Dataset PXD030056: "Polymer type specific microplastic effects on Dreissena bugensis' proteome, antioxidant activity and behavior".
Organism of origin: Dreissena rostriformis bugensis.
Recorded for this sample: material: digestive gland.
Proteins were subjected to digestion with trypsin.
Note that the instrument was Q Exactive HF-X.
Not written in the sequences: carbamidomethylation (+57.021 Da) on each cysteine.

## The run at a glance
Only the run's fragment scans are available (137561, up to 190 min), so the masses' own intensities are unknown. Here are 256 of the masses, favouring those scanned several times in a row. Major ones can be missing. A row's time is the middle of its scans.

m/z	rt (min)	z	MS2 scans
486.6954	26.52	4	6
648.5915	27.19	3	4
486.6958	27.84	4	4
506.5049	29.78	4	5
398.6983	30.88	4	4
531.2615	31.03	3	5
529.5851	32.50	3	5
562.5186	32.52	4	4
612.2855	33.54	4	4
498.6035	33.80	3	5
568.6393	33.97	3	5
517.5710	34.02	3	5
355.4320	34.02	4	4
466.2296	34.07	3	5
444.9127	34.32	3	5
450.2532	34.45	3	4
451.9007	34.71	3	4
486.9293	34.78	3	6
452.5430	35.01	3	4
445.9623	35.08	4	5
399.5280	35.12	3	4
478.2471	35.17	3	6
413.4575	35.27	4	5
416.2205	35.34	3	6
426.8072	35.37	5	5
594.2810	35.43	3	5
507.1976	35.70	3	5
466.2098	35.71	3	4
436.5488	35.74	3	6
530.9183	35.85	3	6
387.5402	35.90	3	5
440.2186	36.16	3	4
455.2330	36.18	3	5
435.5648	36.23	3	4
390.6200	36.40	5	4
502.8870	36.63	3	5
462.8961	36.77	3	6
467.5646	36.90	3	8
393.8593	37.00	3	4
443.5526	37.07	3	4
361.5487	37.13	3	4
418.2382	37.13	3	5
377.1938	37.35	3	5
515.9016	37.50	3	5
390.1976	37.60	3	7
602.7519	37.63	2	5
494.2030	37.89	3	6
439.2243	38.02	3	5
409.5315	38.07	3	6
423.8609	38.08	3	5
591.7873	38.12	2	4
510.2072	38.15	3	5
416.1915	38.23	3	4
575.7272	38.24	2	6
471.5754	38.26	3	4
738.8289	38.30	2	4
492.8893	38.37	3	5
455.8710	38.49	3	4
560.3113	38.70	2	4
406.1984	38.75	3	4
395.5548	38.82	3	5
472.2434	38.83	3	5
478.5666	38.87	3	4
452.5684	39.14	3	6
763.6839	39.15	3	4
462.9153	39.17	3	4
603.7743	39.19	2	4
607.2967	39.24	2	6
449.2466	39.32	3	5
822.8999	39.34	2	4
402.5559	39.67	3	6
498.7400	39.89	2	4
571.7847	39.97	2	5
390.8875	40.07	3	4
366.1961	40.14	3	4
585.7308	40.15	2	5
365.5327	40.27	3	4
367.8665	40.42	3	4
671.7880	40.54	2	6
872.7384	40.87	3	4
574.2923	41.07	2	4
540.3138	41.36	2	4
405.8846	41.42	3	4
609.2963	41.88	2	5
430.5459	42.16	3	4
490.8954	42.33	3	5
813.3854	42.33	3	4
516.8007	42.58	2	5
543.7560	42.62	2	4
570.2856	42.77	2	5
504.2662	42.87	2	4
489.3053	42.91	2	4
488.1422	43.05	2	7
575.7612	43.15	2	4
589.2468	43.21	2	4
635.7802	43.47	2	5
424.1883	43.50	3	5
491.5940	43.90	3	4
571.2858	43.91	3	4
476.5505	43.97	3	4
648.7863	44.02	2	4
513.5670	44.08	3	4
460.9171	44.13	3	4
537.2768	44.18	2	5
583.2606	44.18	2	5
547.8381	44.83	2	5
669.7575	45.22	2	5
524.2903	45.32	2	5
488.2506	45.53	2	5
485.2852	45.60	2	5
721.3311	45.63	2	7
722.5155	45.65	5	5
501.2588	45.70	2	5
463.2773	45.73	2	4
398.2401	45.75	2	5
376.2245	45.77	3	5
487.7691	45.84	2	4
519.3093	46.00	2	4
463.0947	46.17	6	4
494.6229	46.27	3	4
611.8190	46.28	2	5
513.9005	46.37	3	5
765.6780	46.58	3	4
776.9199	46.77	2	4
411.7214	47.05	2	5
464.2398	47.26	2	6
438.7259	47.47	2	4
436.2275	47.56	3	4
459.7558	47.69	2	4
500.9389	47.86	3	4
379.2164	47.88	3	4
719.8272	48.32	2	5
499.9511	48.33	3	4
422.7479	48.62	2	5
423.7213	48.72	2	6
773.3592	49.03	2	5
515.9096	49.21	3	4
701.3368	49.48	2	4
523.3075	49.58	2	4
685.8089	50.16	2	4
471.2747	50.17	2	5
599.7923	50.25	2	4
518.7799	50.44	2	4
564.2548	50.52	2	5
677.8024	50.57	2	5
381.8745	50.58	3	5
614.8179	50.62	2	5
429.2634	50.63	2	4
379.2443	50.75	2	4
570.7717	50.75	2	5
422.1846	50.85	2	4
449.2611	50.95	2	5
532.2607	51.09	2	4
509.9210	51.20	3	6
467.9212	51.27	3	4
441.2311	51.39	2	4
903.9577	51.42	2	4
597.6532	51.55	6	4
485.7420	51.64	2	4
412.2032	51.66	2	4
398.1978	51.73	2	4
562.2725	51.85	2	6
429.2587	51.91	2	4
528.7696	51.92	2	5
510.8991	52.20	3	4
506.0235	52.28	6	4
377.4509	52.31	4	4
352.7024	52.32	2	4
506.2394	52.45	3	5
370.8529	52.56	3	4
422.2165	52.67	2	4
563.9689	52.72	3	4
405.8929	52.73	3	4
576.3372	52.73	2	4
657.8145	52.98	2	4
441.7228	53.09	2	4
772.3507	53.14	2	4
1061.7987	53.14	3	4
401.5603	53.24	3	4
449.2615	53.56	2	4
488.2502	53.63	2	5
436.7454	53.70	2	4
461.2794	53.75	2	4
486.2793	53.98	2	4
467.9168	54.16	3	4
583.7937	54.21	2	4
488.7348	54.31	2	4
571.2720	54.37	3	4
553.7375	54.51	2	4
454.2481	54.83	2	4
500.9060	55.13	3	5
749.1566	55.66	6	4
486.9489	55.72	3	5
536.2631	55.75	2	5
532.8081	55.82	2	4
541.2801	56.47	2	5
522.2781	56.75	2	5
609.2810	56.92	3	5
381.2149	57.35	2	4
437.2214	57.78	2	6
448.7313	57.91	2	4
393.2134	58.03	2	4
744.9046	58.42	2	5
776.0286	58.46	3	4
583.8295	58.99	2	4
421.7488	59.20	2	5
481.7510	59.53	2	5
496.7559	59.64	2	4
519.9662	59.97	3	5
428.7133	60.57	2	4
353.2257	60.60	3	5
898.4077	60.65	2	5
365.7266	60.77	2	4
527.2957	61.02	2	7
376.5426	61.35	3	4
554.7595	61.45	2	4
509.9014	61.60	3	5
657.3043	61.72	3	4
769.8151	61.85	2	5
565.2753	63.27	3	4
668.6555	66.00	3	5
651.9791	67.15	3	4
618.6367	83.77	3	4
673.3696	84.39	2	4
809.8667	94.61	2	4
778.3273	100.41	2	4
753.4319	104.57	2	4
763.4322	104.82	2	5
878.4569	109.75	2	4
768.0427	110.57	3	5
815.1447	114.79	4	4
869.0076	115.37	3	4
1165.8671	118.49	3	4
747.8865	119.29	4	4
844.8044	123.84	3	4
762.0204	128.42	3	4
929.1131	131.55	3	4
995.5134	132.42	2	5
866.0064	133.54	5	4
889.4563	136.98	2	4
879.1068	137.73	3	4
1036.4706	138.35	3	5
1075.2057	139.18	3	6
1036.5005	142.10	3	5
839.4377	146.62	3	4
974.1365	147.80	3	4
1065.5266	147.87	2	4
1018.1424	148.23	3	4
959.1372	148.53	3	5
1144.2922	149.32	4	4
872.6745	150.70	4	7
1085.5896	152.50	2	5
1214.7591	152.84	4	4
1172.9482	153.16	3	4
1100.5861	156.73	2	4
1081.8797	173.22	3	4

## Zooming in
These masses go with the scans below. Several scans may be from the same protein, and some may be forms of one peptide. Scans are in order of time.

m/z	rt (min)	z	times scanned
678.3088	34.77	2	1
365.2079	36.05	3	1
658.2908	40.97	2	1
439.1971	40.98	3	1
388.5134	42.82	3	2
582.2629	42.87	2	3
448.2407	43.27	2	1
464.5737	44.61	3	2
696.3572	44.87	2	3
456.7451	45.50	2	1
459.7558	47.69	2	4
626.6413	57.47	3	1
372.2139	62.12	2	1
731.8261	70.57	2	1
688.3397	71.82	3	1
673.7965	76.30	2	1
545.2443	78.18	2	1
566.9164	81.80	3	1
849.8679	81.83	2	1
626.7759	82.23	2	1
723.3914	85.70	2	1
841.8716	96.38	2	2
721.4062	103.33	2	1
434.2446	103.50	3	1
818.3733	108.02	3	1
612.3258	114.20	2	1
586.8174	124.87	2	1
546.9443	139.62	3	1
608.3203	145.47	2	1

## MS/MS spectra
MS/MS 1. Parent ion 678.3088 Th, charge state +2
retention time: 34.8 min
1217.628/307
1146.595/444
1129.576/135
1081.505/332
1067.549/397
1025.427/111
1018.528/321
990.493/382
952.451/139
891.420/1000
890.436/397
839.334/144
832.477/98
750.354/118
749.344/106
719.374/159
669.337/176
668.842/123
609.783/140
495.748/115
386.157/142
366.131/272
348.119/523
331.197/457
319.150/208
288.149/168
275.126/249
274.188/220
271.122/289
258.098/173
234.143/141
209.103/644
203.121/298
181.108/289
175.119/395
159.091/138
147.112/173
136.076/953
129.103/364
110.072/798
Annotated peaks: [(147.112, "y1 +K"), (234.143, "y2 +S"), (331.197, "y3 +P"), (952.451, "y8"), (1081.505, "y9 +E"), (609.783, "y10(2+) +H"), (275.126, "b2 +HH"), (839.334, "b7"), (1025.427, "b8 +W"), (129.103, "y1-H2O"), (386.157, "b3-H2O"), (110.072, "imm. H"), (136.076, "imm. Y"), (159.091, "imm. W")]
Top hit: HHEGYTNWPSK
How sure: very high, 99%

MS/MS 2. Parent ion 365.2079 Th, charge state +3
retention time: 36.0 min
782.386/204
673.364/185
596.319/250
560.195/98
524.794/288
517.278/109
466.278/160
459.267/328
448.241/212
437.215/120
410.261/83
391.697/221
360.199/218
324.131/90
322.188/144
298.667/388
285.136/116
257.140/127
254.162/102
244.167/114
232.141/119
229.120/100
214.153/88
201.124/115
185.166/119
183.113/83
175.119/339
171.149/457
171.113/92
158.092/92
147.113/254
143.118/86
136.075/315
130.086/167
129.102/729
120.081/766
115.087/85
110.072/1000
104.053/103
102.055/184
Annotated peaks: [(175.119, "y1 +R"), (232.141, "y2 +G"), (360.199, "y3 +Q"), (459.267, "y4 +V"), (298.667, "y5(2+) +H"), (782.386, "y7 +GE"), (391.697, "y7(2+)"), (448.241, "y8(2+) +L"), (158.092, "y1-NH3"), (171.149, "a2"), (143.118, "LG-CO internal"), (171.113, "LG internal"), (324.131, "GEH internal"), (437.215, "LGEH internal"), (102.055, "imm. E"), (110.072, "imm. H")]
Top hit: VVLGEHVQGR
How sure: very high, 99%

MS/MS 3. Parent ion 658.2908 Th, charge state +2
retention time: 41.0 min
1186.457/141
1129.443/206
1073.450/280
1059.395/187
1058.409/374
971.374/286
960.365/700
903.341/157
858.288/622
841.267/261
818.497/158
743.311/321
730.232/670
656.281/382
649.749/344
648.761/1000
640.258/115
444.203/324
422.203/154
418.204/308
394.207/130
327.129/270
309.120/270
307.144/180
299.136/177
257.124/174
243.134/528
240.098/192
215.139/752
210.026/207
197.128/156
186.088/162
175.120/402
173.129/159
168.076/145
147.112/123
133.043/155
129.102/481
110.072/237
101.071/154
Annotated peaks: [(147.112, "y1 +K"), (307.144, "y2 +C"), (444.203, "y3 +H"), (656.281, "y5 +PD"), (743.311, "y6 +S"), (903.341, "y7 +C"), (960.365, "y8 +G"), (1073.450, "y9 +L"), (243.134, "b2 +EL"), (129.102, "y1-H2O"), (215.139, "a2"), (110.072, "imm. H"), (133.043, "imm. C(cam)")]
Top hit: ELLGCSPDHCK
How sure: very high, 99%

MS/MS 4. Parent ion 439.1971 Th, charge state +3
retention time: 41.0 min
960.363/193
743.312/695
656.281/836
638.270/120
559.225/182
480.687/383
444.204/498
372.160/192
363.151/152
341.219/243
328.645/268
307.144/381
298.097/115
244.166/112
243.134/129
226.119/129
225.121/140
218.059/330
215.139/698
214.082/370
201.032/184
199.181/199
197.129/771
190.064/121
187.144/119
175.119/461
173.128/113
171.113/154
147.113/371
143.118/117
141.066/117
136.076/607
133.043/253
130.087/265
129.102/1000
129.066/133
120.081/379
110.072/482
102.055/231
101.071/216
Same neutral mass as scan 3, at another charge and at about the same time. Recurring here: scan 3's b2, y1, y2, y3, y5, y6 and y8.
Annotated peaks: [(147.113, "y1 +K"), (307.144, "y2 +C"), (444.204, "y3 +H"), (559.225, "y4 +D"), (656.281, "y5 +P"), (328.645, "y5(2+)"), (743.312, "y6 +S"), (372.160, "y6(2+)"), (960.363, "y8 +GC"), (480.687, "y8(2+)"), (243.134, "b2 +EL"), (129.102, "y1-H2O"), (130.087, "y1-NH3"), (638.270, "y5-H2O"), (363.151, "y6-H2O(2+)"), (225.121, "b2-H2O"), (102.055, "a1"), (215.139, "a2"), (143.118, "LG-CO internal"), (171.113, "LG internal"), (190.064, "GC-CO internal"), (218.059, "GC internal"), (298.097, "HC internal"), (110.072, "imm. H"), (133.043, "imm. C(cam)")]
Top hit: ELLGCSPDHCK
How sure: very high, 99%

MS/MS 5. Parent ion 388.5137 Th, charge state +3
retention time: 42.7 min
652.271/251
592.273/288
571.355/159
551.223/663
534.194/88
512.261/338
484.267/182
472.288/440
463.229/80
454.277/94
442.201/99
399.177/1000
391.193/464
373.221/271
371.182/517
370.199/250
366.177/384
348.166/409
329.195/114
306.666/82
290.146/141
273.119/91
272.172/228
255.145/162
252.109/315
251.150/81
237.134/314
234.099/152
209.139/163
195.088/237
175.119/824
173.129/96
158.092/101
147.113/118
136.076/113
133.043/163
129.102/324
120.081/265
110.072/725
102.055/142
Annotated peaks: none
Top hit: no reliable match

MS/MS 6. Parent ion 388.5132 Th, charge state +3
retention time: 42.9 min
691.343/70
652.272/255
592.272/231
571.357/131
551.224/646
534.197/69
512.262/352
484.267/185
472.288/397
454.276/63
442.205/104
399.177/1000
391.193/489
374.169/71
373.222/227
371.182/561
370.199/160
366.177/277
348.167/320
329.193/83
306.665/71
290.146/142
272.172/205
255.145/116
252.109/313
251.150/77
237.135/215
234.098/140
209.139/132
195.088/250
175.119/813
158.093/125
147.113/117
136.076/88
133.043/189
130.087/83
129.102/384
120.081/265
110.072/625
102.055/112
Annotated peaks: none
Top hit: not identified

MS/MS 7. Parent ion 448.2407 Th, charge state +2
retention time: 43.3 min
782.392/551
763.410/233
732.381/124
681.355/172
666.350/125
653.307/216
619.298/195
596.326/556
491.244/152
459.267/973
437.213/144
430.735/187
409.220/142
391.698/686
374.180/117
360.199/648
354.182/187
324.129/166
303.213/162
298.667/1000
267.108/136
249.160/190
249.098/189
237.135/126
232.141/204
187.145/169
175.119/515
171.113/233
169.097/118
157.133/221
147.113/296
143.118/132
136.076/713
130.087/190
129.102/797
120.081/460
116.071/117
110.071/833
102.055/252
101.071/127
Relative to scan 2, this peptide measures about 198.14 Da lighter. Recurring here: scan 2's y1, y2, y3, y4, y5(2+), y7 and y7(2+).
Annotated peaks: [(175.119, "y1 +R"), (232.141, "y2 +G"), (360.199, "y3 +Q"), (459.267, "y4 +V"), (596.326, "y5 +H"), (298.667, "y5(2+)"), (782.392, "y7 +GE"), (391.698, "y7(2+)"), (171.113, "b2 +LG"), (437.213, "b4 +EH"), (354.182, "y6-H2O(2+)"), (143.118, "a2"), (409.220, "a4"), (237.135, "HV internal"), (249.098, "EH-H2O internal"), (267.108, "EH internal"), (324.129, "GEH internal"), (101.071, "imm. Q"), (102.055, "imm. E"), (110.071, "imm. H")]
Top hit: LGEHVQGR
How sure: very high, 99%

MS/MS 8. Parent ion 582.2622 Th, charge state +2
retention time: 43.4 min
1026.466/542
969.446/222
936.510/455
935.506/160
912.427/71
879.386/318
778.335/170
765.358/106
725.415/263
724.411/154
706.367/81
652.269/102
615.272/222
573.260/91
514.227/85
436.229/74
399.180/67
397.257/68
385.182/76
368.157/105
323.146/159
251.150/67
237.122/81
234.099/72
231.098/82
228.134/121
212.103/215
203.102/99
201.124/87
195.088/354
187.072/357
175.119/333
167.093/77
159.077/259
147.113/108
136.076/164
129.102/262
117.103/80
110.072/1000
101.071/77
Annotated peaks: none
Top hit: no confident match

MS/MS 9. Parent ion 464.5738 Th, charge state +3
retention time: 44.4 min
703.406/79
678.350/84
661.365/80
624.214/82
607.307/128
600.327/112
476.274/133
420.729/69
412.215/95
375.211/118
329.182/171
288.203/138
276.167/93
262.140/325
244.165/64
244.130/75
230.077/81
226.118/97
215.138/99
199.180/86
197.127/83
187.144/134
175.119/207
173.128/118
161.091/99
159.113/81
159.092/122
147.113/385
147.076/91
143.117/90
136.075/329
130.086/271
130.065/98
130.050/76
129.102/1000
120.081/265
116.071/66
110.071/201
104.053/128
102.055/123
Annotated peaks: [(147.113, "y1 +K"), (262.140, "y2 +D"), (476.274, "y4 +TI"), (607.307, "y5 +M"), (678.350, "y6 +A"), (600.327, "b4"), (129.102, "y1-H2O"), (130.086, "y1-NH3"), (244.130, "y2-H2O"), (102.055, "imm. E"), (104.053, "imm. M"), (159.092, "imm. W")]
Top hit: RKWENAMTIDK
How sure: very high, 99%

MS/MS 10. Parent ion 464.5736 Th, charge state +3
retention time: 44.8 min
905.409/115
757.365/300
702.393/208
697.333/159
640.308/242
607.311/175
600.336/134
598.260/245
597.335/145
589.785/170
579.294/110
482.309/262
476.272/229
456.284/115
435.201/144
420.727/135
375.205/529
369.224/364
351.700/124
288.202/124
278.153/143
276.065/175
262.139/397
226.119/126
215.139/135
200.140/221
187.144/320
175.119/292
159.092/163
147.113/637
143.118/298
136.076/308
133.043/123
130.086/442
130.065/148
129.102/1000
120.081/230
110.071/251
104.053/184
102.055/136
Same precursor as scan 9 and at about the same time. Recurring here: scan 9's y1, y2, y4 and y5.
Annotated peaks: [(147.113, "y1 +K"), (262.139, "y2 +D"), (476.272, "y4 +TI"), (607.311, "y5 +M"), (129.102, "y1-H2O"), (130.086, "y1-NH3"), (102.055, "imm. E"), (104.053, "imm. M"), (159.092, "imm. W")]
Top hit: RKWENAMTIDK
How sure: very high, 99%

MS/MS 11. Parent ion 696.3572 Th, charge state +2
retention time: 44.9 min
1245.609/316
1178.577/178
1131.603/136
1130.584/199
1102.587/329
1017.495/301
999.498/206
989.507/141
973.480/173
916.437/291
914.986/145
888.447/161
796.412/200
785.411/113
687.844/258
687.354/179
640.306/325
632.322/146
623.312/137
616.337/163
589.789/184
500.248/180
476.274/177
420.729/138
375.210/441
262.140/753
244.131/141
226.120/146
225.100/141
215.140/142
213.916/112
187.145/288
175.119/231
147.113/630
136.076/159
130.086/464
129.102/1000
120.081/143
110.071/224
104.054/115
The same neutral mass as scan 9, at another charge and at about the same time. Shared peaks include scan 9's y1, y2 and y4.
Annotated peaks: [(147.113, "y1 +K"), (262.140, "y2 +D"), (476.274, "y4 +TI"), (785.411, "b6"), (916.437, "b7 +M"), (1017.495, "b8 +T"), (1130.584, "b9 +I"), (1245.609, "b10 +D"), (623.312, "b10(2+)"), (129.102, "y1-H2O"), (130.086, "y1-NH3"), (244.131, "y2-H2O"), (999.498, "b8-H2O"), (500.248, "b8-H2O(2+)"), (989.507, "a8"), (1102.587, "a9"), (687.354, "precursor-H2O(2+)"), (687.844, "precursor-NH3(2+)"), (187.145, "TI-CO internal"), (215.140, "TI internal"), (104.054, "imm. M")]
Top hit: RKWENAMTIDK
How sure: very high, 99%

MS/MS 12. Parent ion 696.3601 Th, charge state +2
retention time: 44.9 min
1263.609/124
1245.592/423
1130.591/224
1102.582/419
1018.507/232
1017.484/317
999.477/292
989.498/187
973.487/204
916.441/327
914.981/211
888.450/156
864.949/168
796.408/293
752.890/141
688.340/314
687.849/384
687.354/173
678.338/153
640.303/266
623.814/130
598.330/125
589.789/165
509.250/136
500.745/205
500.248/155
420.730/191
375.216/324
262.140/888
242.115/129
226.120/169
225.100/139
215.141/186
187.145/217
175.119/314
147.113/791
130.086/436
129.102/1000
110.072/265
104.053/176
Same precursor as scan 11 and at about the same time. Recurring here: scan 11's b7, b8, b9, b10, y1 and y2.
Annotated peaks: [(147.113, "y1 +K"), (262.140, "y2 +D"), (678.338, "y6"), (916.441, "b7"), (1017.484, "b8 +T"), (509.250, "b8(2+)"), (1130.591, "b9 +I"), (1245.592, "b10 +D"), (129.102, "y1-H2O"), (130.086, "y1-NH3"), (999.477, "b8-H2O"), (500.248, "b8-H2O(2+)"), (500.745, "b8-NH3(2+)"), (888.450, "a7"), (989.498, "a8"), (1102.582, "a9"), (687.354, "precursor-H2O(2+)"), (687.849, "precursor-NH3(2+)"), (104.053, "imm. M")]
Top hit: RKWENAMTIDK
How sure: very high, 99%

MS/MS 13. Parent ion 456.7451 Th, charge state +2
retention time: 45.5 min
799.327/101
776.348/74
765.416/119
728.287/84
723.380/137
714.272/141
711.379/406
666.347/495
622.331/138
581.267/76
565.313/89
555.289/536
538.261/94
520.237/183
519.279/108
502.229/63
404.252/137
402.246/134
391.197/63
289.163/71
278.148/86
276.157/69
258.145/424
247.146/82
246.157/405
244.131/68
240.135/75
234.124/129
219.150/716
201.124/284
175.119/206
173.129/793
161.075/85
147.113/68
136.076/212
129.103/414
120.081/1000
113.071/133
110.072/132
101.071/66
Annotated peaks: [(147.113, "y1 +K"), (276.157, "y2 +E"), (404.252, "y3 +K"), (519.279, "y4 +D"), (666.347, "y5 +F"), (765.416, "y6 +V"), (247.146, "b2 +FV"), (129.103, "y1-H2O"), (258.145, "y2-H2O"), (219.150, "a2"), (391.197, "FDK internal"), (120.081, "imm. F")]
Top hit: FVFDKEK
How sure: high, 95%

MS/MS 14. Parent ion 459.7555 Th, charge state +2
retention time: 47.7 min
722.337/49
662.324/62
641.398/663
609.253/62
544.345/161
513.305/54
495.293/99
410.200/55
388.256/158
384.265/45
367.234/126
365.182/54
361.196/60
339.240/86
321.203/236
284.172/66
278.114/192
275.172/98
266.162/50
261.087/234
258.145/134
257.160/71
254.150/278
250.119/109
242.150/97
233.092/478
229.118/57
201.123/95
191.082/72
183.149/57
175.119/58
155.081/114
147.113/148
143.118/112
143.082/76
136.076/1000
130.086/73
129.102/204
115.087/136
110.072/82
Annotated peaks: [(147.113, "y1 +K"), (275.172, "y2 +Q"), (388.256, "y3 +L"), (544.345, "y5 +GV"), (641.398, "y6 +P"), (321.203, "y6(2+)"), (278.114, "b2 +YN"), (129.102, "y1-H2O"), (130.086, "y1-NH3"), (257.160, "y2-H2O"), (258.145, "y2-NH3"), (261.087, "b2-NH3"), (250.119, "a2"), (155.081, "PG internal"), (242.150, "LQ internal"), (254.150, "PGV internal"), (367.234, "PGVL internal"), (495.293, "PGVLQ internal"), (136.076, "imm. Y")]
Top hit: YNPGVLQK
How sure: very high, 99%

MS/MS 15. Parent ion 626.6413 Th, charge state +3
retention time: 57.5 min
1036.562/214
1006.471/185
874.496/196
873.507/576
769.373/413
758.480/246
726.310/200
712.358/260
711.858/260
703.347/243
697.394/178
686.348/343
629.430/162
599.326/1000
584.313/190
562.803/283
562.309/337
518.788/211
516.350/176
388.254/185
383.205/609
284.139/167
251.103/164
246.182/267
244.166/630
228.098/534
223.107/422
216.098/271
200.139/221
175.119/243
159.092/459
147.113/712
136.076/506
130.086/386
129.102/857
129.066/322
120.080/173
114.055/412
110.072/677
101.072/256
Annotated peaks: [(147.113, "y1 +K"), (246.182, "y2 +V"), (584.313, "y5 +NSH"), (697.394, "y6 +L"), (711.858, "y12(2+)"), (769.373, "y13(2+) +D"), (114.055, "b1 +(ac)-A"), (228.098, "b2 +N"), (129.102, "y1-H2O"), (130.086, "y1-NH3"), (703.347, "y12-NH3(2+)"), (101.072, "imm. Q"), (110.072, "imm. H"), (712.358, "y12(2+) M+1")]
Top hit: (ac)-ANLDQRDPNDLNSHVK
How sure: very high, 99%

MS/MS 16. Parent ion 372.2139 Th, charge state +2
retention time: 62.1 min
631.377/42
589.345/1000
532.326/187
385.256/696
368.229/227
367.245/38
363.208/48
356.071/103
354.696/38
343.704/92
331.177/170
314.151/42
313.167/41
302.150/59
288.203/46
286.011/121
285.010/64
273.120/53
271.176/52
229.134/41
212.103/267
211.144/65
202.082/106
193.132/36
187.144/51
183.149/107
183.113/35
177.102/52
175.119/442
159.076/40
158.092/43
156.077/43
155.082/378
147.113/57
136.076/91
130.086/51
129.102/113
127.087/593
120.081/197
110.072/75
Annotated peaks: [(175.119, "y1 +R"), (288.203, "y2 +I"), (385.256, "y3 +P"), (532.326, "y4 +F"), (589.345, "y5 +G"), (343.704, "y6(2+) +P"), (155.082, "b2 +GP"), (212.103, "b3 +G"), (158.092, "y1-NH3"), (271.176, "y2-NH3"), (367.245, "y3-H2O"), (368.229, "y3-NH3"), (127.087, "a2"), (363.208, "precursor-H2O(2+)"), (183.149, "PI-CO internal"), (211.144, "PI internal"), (302.150, "PGF internal"), (120.081, "imm. F")]
Top hit: GPGFPIR
How sure: very high, 99%

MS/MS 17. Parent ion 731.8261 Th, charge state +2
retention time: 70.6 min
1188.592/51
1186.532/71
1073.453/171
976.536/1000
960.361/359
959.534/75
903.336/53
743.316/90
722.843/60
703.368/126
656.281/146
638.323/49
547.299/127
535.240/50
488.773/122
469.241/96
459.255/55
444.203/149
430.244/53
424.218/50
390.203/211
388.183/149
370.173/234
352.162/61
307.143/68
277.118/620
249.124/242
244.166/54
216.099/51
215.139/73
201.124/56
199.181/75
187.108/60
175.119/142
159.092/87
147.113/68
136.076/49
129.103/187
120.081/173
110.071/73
Compared with scan 4, the neutral mass is about 147.07 Da heavier. The peaks in common include scan 4's y1, y2, y3, y5, y6 and y8. Moved by the same mass: that scan's b2 to 390.203 (b3 here).
Annotated peaks: [(147.113, "y1 +K"), (307.143, "y2 +C"), (444.203, "y3 +H"), (656.281, "y5 +PD"), (743.316, "y6 +S"), (903.336, "y7 +C"), (960.361, "y8 +G"), (1073.453, "y9 +L"), (1186.532, "y10 +L"), (277.118, "b2 +FE"), (390.203, "b3 +L"), (129.103, "y1-H2O"), (249.124, "a2"), (110.071, "imm. H"), (120.081, "imm. F")]
Top hit: FELLGCSPDHCK
How sure: very high, 99%

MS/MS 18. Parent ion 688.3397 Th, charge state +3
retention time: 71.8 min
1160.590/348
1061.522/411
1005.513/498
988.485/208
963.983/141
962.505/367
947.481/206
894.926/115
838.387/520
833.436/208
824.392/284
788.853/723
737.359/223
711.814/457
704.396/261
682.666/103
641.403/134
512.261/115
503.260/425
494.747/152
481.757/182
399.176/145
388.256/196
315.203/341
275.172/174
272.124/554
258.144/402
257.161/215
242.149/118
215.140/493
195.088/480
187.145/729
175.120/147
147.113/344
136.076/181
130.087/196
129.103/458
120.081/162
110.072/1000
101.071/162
Annotated peaks: none
Top hit: no peptide assigned

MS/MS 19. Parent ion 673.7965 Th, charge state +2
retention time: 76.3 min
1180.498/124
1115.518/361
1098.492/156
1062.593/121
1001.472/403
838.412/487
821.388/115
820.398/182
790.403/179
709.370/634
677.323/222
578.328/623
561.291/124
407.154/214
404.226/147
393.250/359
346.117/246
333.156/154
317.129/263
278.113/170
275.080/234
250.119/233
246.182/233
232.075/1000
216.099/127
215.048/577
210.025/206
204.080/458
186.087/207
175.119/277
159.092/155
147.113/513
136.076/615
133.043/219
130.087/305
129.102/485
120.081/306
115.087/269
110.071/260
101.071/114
Annotated peaks: [(147.113, "y1 +K"), (246.182, "y2 +V"), (393.250, "y3 +F"), (578.328, "y5 +GQ"), (709.370, "y6 +M"), (838.412, "y7 +E"), (1001.472, "y8 +Y"), (1115.518, "y9 +N"), (232.075, "b2 +AC"), (346.117, "b3 +N"), (129.102, "y1-H2O"), (130.087, "y1-NH3"), (820.398, "y7-H2O"), (821.388, "y7-NH3"), (1098.492, "y9-NH3"), (204.080, "a2"), (186.087, "GQ internal"), (250.119, "NY-CO internal"), (275.080, "CN internal"), (278.113, "NY internal"), (317.129, "MGQ internal"), (333.156, "GQF internal"), (407.154, "NYE internal"), (101.071, "imm. Q"), (120.081, "imm. F"), (133.043, "imm. C(cam)"), (136.076, "imm. Y")]
Top hit: ACNYEMGQFVK
How sure: very high, 99%

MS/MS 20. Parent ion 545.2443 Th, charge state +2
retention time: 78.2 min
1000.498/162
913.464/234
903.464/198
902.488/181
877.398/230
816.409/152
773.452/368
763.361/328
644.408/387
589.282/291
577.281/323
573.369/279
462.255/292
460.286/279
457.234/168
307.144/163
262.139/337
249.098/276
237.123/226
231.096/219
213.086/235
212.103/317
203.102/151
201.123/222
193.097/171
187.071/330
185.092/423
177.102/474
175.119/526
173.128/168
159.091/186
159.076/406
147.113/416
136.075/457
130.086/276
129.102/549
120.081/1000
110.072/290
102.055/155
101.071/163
Annotated peaks: [(147.113, "y1 +K"), (262.139, "y2 +D"), (462.255, "y4 +SL"), (577.281, "y5 +D"), (763.361, "y6 +W"), (877.398, "y7 +N"), (213.086, "b2 +DP"), (129.102, "y1-H2O"), (130.086, "y1-NH3"), (185.092, "a2"), (159.091, "imm. W")]
Top hit: DPNWDSLDK
How sure: very high, 99%

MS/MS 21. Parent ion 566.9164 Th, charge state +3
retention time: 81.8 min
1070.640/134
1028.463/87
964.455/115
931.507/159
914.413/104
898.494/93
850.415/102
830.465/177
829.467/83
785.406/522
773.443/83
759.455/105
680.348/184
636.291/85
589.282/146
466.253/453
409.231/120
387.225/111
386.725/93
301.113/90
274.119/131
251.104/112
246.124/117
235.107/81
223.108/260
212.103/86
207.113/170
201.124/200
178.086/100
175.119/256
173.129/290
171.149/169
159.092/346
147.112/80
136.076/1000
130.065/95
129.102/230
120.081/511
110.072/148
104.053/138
Annotated peaks: [(175.119, "y1 +R"), (409.231, "y3 +PH"), (466.253, "y4 +G"), (680.348, "y6 +DV"), (914.413, "y8 +SM(ox)"), (1028.463, "y9 +N"), (251.104, "b2 +YS"), (850.415, "y8-CH4SO"), (964.455, "y9-CH4SO"), (223.108, "a2"), (207.113, "SF-CO internal"), (235.107, "SF internal"), (246.124, "SW-CO internal"), (274.119, "SW internal"), (104.053, "imm. M"), (110.072, "imm. H"), (120.081, "imm. F"), (136.076, "imm. Y"), (159.092, "imm. W")]
Top hit: YSFSWNSM(ox)DVGPHR
How sure: very high, 99%

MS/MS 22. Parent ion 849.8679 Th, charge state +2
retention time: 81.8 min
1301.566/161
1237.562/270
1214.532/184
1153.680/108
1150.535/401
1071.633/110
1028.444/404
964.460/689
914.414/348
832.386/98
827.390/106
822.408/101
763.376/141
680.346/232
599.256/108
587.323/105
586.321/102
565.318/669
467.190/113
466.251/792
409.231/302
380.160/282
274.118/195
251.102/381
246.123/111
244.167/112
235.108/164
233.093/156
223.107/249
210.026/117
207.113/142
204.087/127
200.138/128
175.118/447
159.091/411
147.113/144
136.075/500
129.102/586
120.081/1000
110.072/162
The same neutral mass as scan 21, in a different charge state and at about the same time. Recurring here: that scan's b2, y1, y3, y4, y6 and y8.
Annotated peaks: [(175.118, "y1 +R"), (409.231, "y3 +PH"), (466.251, "y4 +G"), (565.318, "y5 +V"), (680.346, "y6 +D"), (914.414, "y8 +SM(ox)"), (1214.532, "y10 +WN"), (1301.566, "y11 +S"), (251.102, "b2 +YS"), (964.460, "y9-CH4SO"), (1150.535, "y10-CH4SO"), (599.256, "y10-NH3(2+)"), (1237.562, "y11-CH4SO"), (233.093, "b2-H2O"), (380.160, "b3-H2O"), (467.190, "b4-H2O"), (223.107, "a2"), (207.113, "SF-CO internal"), (235.108, "SF internal"), (246.123, "SW-CO internal"), (274.118, "SW internal"), (110.072, "imm. H"), (120.081, "imm. F"), (136.075, "imm. Y"), (159.091, "imm. W")]
Top hit: YSFSWNSM(ox)DVGPHR
How sure: very high, 99%

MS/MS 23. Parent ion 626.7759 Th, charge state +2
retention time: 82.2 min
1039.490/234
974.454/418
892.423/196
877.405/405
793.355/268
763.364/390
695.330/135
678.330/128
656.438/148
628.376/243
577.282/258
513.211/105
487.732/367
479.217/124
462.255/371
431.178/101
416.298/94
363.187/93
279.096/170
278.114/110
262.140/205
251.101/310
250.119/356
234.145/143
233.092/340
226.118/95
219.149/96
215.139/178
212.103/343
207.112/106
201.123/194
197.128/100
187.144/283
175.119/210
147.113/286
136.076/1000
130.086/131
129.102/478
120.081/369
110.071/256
Against scan 20, the neutral mass is about 163.06 Da heavier. The peaks in common include scan 20's y1, y2, y4, y5, y6 and y7.
Annotated peaks: [(147.113, "y1 +K"), (262.140, "y2 +D"), (462.255, "y4 +SL"), (577.282, "y5 +D"), (763.364, "y6 +W"), (877.405, "y7 +N"), (974.454, "y8 +P"), (487.732, "y8(2+)"), (279.096, "b2 +YD"), (129.102, "y1-H2O"), (130.086, "y1-NH3"), (479.217, "y8-NH3(2+)"), (251.101, "a2"), (201.123, "SL internal"), (212.103, "PN internal"), (431.178, "DSLD internal"), (513.211, "DPNW internal"), (136.076, "imm. Y")]
Top hit: YDPNWDSLDK
How sure: very high, 99%

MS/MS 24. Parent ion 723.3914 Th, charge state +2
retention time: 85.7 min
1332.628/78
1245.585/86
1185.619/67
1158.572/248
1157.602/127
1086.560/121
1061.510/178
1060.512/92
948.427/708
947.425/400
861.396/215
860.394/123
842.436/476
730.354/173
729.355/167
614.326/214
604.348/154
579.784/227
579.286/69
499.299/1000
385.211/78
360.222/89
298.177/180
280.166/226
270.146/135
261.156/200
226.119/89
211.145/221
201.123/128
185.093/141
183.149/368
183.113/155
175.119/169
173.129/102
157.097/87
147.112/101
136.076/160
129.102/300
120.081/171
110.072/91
Annotated peaks: [(147.112, "y1 +K"), (261.156, "y2 +N"), (360.222, "y3 +V"), (604.348, "y5 +PF"), (614.326, "b6"), (842.436, "b8 +ID"), (1086.560, "b10 +PF"), (1185.619, "b11 +V"), (129.102, "y1-H2O"), (120.081, "imm. F")]
Top hit: AGITDRIDPFVNK
How sure: high, 90%

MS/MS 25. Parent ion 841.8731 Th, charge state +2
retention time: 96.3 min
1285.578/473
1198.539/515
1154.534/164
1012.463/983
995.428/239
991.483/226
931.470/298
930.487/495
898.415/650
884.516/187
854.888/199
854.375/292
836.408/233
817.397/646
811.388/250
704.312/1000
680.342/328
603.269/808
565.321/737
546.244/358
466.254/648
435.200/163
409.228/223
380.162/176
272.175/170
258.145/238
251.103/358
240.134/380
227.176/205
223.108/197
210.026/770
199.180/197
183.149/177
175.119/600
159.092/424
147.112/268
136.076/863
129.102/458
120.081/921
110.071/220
Relative to scan 22, the neutral mass is about 15.99 Da lighter. Recurring here: that scan's b2, y1, y3, y4, y5 and y6. Moved by the same mass: that scan's y8 to 898.415, y10 to 1198.539, y11 to 1285.578.
Annotated peaks: [(175.119, "y1 +R"), (409.228, "y3 +PH"), (466.254, "y4 +G"), (565.321, "y5 +V"), (680.342, "y6 +D"), (811.388, "y7 +M"), (898.415, "y8 +S"), (1012.463, "y9 +N"), (1198.539, "y10 +W"), (1285.578, "y11 +S"), (251.103, "b2 +YS"), (995.428, "y9-NH3"), (380.162, "b3-H2O"), (223.108, "a2"), (110.071, "imm. H"), (120.081, "imm. F"), (136.076, "imm. Y"), (159.092, "imm. W")]
Top hit: YSFSWNSMDVGPHR
How sure: very high, 99%

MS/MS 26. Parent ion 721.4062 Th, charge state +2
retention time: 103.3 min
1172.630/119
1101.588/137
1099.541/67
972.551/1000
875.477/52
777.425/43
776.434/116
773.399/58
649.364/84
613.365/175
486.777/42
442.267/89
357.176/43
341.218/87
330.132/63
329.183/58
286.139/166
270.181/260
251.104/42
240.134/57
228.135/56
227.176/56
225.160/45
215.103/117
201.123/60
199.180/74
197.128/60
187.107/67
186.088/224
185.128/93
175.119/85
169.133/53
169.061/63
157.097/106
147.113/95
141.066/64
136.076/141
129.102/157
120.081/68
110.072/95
Annotated peaks: [(175.119, "y1 +R"), (613.365, "y5"), (776.434, "y6 +Y"), (972.551, "y8 +PV"), (486.777, "y8(2+)"), (1101.588, "y9 +E"), (1172.630, "y10 +A"), (157.097, "b2 +GV"), (270.181, "b3 +L"), (341.218, "b4 +A"), (129.102, "a2"), (169.133, "PV-CO internal"), (185.128, "LA internal"), (197.128, "PV internal"), (136.076, "imm. Y")]
Top hit: GVLAEPVYPEIVR
How sure: very high, 99%

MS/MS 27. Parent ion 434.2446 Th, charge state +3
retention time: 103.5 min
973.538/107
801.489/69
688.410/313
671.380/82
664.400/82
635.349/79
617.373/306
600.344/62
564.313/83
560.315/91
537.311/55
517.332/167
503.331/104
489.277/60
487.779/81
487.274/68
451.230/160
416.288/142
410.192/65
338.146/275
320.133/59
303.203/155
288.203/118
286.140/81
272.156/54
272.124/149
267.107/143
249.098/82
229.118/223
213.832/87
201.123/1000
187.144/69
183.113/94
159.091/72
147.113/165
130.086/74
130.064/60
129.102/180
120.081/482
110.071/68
Annotated peaks: [(147.113, "y1 +K"), (503.331, "y4 +SIR"), (617.373, "y5 +N"), (688.410, "y6 +A"), (801.489, "y7 +L"), (973.538, "y9 +GD"), (487.274, "y9(2+)"), (229.118, "b2 +DL"), (129.102, "y1-H2O"), (130.086, "y1-NH3"), (600.344, "y5-NH3"), (671.380, "y6-NH3"), (201.123, "a2"), (272.124, "VGD internal"), (286.140, "GDL internal"), (487.779, "y9(2+) M+1")]
Top hit: DLVGDLANSIRK
How sure: very high, 99%
Likely also present: EHALLAFTLGVK, charge 3, m/z 433.59; its peaks: b2 267.107, y3 303.203, b3 338.146, y4 416.288, b4 451.230, y5 517.332, b5 564.313, b6 635.349, y6 664.400

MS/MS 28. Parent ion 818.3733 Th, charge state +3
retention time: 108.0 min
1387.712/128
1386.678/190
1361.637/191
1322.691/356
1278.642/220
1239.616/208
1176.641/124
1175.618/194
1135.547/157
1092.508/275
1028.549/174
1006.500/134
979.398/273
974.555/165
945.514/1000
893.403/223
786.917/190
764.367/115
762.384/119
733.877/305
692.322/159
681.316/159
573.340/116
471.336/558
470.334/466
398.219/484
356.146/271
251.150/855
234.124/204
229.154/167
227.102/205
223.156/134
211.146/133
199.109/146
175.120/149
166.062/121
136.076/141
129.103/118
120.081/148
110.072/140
Annotated peaks: [(175.120, "y1 +R"), (764.367, "y6"), (893.403, "y7 +E"), (1006.500, "y8 +I"), (1135.547, "y9 +E"), (1361.637, "y11 +PE"), (681.316, "y11(2+)"), (251.150, "b2 +LH"), (979.398, "b8"), (1092.508, "b9 +I"), (223.156, "a2"), (356.146, "PEE internal"), (110.072, "imm. H")]
Top hit: LHDPEEEEIPEEIETDELMR
How sure: high, 90%

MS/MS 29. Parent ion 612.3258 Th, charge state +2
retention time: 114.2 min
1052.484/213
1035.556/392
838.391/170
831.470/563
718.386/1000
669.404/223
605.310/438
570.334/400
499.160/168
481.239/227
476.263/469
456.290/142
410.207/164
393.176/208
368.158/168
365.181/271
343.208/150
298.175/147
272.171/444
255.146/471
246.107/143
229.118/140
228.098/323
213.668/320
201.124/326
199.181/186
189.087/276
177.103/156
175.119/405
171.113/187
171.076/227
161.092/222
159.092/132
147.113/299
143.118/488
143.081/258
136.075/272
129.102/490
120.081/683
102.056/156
Annotated peaks: [(175.119, "y1 +R"), (272.171, "y2 +P"), (476.263, "y4 +GF"), (718.386, "y6 +LE"), (831.470, "y7 +I"), (1035.556, "y9 +GF"), (189.087, "b2 +ST"), (246.107, "b3 +G"), (393.176, "b4 +F"), (255.146, "y2-NH3"), (171.076, "b2-H2O"), (228.098, "b3-H2O"), (161.092, "a2"), (365.181, "a4"), (102.056, "imm. E"), (120.081, "imm. F")]
Top hit: STGFILEGFPR
How sure: very high, 99%

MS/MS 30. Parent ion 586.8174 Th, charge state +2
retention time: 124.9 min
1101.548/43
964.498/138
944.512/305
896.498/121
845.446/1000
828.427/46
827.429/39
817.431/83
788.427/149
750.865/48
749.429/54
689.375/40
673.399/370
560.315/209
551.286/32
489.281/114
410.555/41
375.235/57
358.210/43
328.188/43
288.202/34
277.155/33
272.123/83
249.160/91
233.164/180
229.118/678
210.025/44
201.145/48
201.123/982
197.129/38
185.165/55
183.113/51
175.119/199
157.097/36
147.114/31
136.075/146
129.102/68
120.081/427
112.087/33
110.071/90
Compared with scan 27, this peptide measures about 128.09 Da lighter. Recurring here: scan 27's b2. Shifted by that mass: that scan's y4 to 375.235 (y3 here), y5 to 489.281 (y4 here), y6 to 560.315 (y5 here), y7 to 673.399 (y6 here), y9 to 845.446 (y8 here).
Annotated peaks: [(175.119, "y1 +R"), (288.202, "y2 +I"), (375.235, "y3 +S"), (489.281, "y4 +N"), (560.315, "y5 +A"), (673.399, "y6 +L"), (788.427, "y7 +D"), (845.446, "y8 +G"), (944.512, "y9 +V"), (229.118, "b2 +DL"), (328.188, "b3 +V"), (358.210, "y3-NH3"), (827.429, "y8-H2O"), (828.427, "y8-NH3"), (201.123, "a2"), (129.102, "VG-CO internal"), (157.097, "VG internal"), (272.123, "VGD internal"), (112.087, "imm. R-NH3")]
Top hit: DLVGDLANSIR
How sure: very high, 99%

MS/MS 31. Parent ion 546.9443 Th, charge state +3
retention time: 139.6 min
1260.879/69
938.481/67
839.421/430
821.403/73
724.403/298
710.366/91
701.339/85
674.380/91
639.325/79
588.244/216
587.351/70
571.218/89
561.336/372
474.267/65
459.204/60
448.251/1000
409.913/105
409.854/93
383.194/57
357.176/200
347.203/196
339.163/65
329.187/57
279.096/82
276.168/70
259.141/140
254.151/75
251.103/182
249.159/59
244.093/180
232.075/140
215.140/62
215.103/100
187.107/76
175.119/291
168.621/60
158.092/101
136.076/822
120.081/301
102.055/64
Annotated peaks: [(175.119, "y1 +R"), (276.168, "y2 +T"), (347.203, "y3 +A"), (448.251, "y4 +T"), (561.336, "y5 +I"), (724.403, "y6 +Y"), (839.421, "y7 +D"), (938.481, "y8 +V"), (232.075, "b2 +AC"), (459.204, "b4 +LN"), (588.244, "b5 +E"), (701.339, "b6 +L"), (158.092, "y1-NH3"), (259.141, "y2-NH3"), (329.187, "y3-H2O"), (821.403, "y7-H2O"), (639.325, "y11-NH3(2+)"), (571.218, "b5-NH3"), (187.107, "VD-CO internal"), (215.103, "VD internal"), (215.140, "IT internal"), (244.093, "NE internal"), (251.103, "DY-CO internal"), (279.096, "DY internal"), (357.176, "LNE internal"), (102.055, "imm. E"), (136.076, "imm. Y")]
Top hit: ACLNELVDYITATR
How sure: very high, 99%

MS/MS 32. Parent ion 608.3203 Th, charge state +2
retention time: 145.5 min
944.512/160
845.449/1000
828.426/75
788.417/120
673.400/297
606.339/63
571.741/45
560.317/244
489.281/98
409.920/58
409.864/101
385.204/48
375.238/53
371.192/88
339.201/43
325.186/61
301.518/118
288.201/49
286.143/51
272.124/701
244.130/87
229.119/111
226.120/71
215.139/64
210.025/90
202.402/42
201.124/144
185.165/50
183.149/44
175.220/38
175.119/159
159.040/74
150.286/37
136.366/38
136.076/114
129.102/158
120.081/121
Compared with scan 30, this peptide measures about 43.01 Da heavier. Shared peaks include scan 30's y2, y3, y4, y5, y6, y7, y8 and y9. Moved by the same mass: that scan's b2 to 272.124, b3 to 371.192.
Annotated peaks: [(175.119, "y1 +R"), (288.201, "y2 +I"), (375.238, "y3 +S"), (489.281, "y4 +N"), (560.317, "y5 +A"), (673.400, "y6 +L"), (788.417, "y7 +D"), (845.449, "y8 +G"), (944.512, "y9 +V"), (159.040, "b1 +(carb)-D"), (272.124, "b2 +L"), (371.192, "b3 +V"), (828.426, "y8-NH3"), (244.130, "a2"), (201.124, "SI internal"), (229.119, "DL internal")]
Top hit: (carb)-DLVGDLANSIR
How sure: high, 85%

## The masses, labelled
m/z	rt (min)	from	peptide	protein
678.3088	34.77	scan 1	HHEGYTNWPSK	alpha-L-fucosidase (A0A9D4MPY1)
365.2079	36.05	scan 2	VVLGEHVQGR	Uncharacterized protein (A0A9D4N0J6)
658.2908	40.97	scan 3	ELLGCSPDHCK	Uncharacterized protein (A0A9D4N0J6)
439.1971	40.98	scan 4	ELLGCSPDHCK	Uncharacterized protein (A0A9D4N0J6)
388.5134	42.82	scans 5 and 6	unlabelled	-
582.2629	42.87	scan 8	unlabelled	-
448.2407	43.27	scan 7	LGEHVQGR	Uncharacterized protein (A0A9D4N0J6)
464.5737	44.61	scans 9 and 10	RKWENAMTIDK	alpha-L-fucosidase (A0A9D4MPY1)
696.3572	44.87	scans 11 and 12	RKWENAMTIDK	alpha-L-fucosidase (A0A9D4MPY1)
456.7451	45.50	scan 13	FVFDKEK	Uncharacterized protein (A0A9D4N0J6)
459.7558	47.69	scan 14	YNPGVLQK	alpha-L-fucosidase (A0A9D4MPY1)
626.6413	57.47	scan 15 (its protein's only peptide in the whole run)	(ac)-ANLDQRDPNDLNSHVK	Caveolin (A0A9D4NDN9) (rests on one peptide)
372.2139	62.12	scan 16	GPGFPIR	Uncharacterized protein (A0A9D4N0J6)
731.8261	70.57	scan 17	FELLGCSPDHCK	Uncharacterized protein (A0A9D4N0J6)
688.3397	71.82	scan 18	unlabelled	-
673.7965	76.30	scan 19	ACNYEMGQFVK	a variant or close relative of Uncharacterized protein (A0A9D4N0J6)
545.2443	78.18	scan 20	DPNWDSLDK	alpha-L-fucosidase (A0A9D4MPY1)
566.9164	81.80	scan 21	YSFSWNSM(ox)DVGPHR	alpha-L-fucosidase (A0A9D4MPY1)
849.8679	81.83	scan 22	YSFSWNSM(ox)DVGPHR	alpha-L-fucosidase (A0A9D4MPY1)
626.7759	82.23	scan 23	YDPNWDSLDK	alpha-L-fucosidase (A0A9D4MPY1)
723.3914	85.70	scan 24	AGITDRIDPFVNK	Serine/threonine protein phosphatase 2A regulatory subunit (A0A9D4IH93)
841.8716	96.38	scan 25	YSFSWNSMDVGPHR	alpha-L-fucosidase (A0A9D4MPY1)
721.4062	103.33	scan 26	GVLAEPVYPEIVR	Serine/threonine protein phosphatase 2A regulatory subunit (A0A9D4IH93)
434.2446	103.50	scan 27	DLVGDLANSIRK	alpha-L-fucosidase (A0A9D4MPY1)
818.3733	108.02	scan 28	LHDPEEEEIPEEIETDELMR	Hydin adenylate kinase-like domain-containing protein (A0A9D4D5W1)
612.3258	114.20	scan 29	STGFILEGFPR	Hydin adenylate kinase-like domain-containing protein (A0A9D4D5W1)
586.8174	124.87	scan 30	DLVGDLANSIR	alpha-L-fucosidase (A0A9D4MPY1)
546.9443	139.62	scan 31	ACLNELVDYITATR	Serine/threonine protein phosphatase 2A regulatory subunit (A0A9D4IH93)
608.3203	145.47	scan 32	(carb)-DLVGDLANSIR	alpha-L-fucosidase (A0A9D4MPY1)

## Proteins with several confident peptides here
- Scans 1, 9, 10, 11, 12, 14, 20, 21, 22, 23, 25, 27, 30 and 32: 8 peptides of alpha-L-fucosidase (DPMN_005268, A0A9D4MPY1, Dreissena polymorpha). These scans cover residues 9-18, 110-146 and 256-274 of its 302 residues.
- Scans 2, 3, 4, 7, 13, 16, 17 and 19: 7 peptides of Uncharacterized protein (DPMN_008514, A0A9D4N0J6, Dreissena polymorpha) or of its close relatives.
- Scans 24, 26 and 31: 3 peptides of Serine/threonine protein phosphatase 2A regulatory subunit (DPMN_174582, A0A9D4IH93, Dreissena polymorpha). These scans cover residues 5-17 and 88-114 of its 408 residues.
- Scans 28 and 29: 2 peptides of Hydin adenylate kinase-like domain-containing protein (DPMN_045181, A0A9D4D5W1, Dreissena polymorpha). These scans cover residues 334-353 and 1154-1164 of its 1226 residues.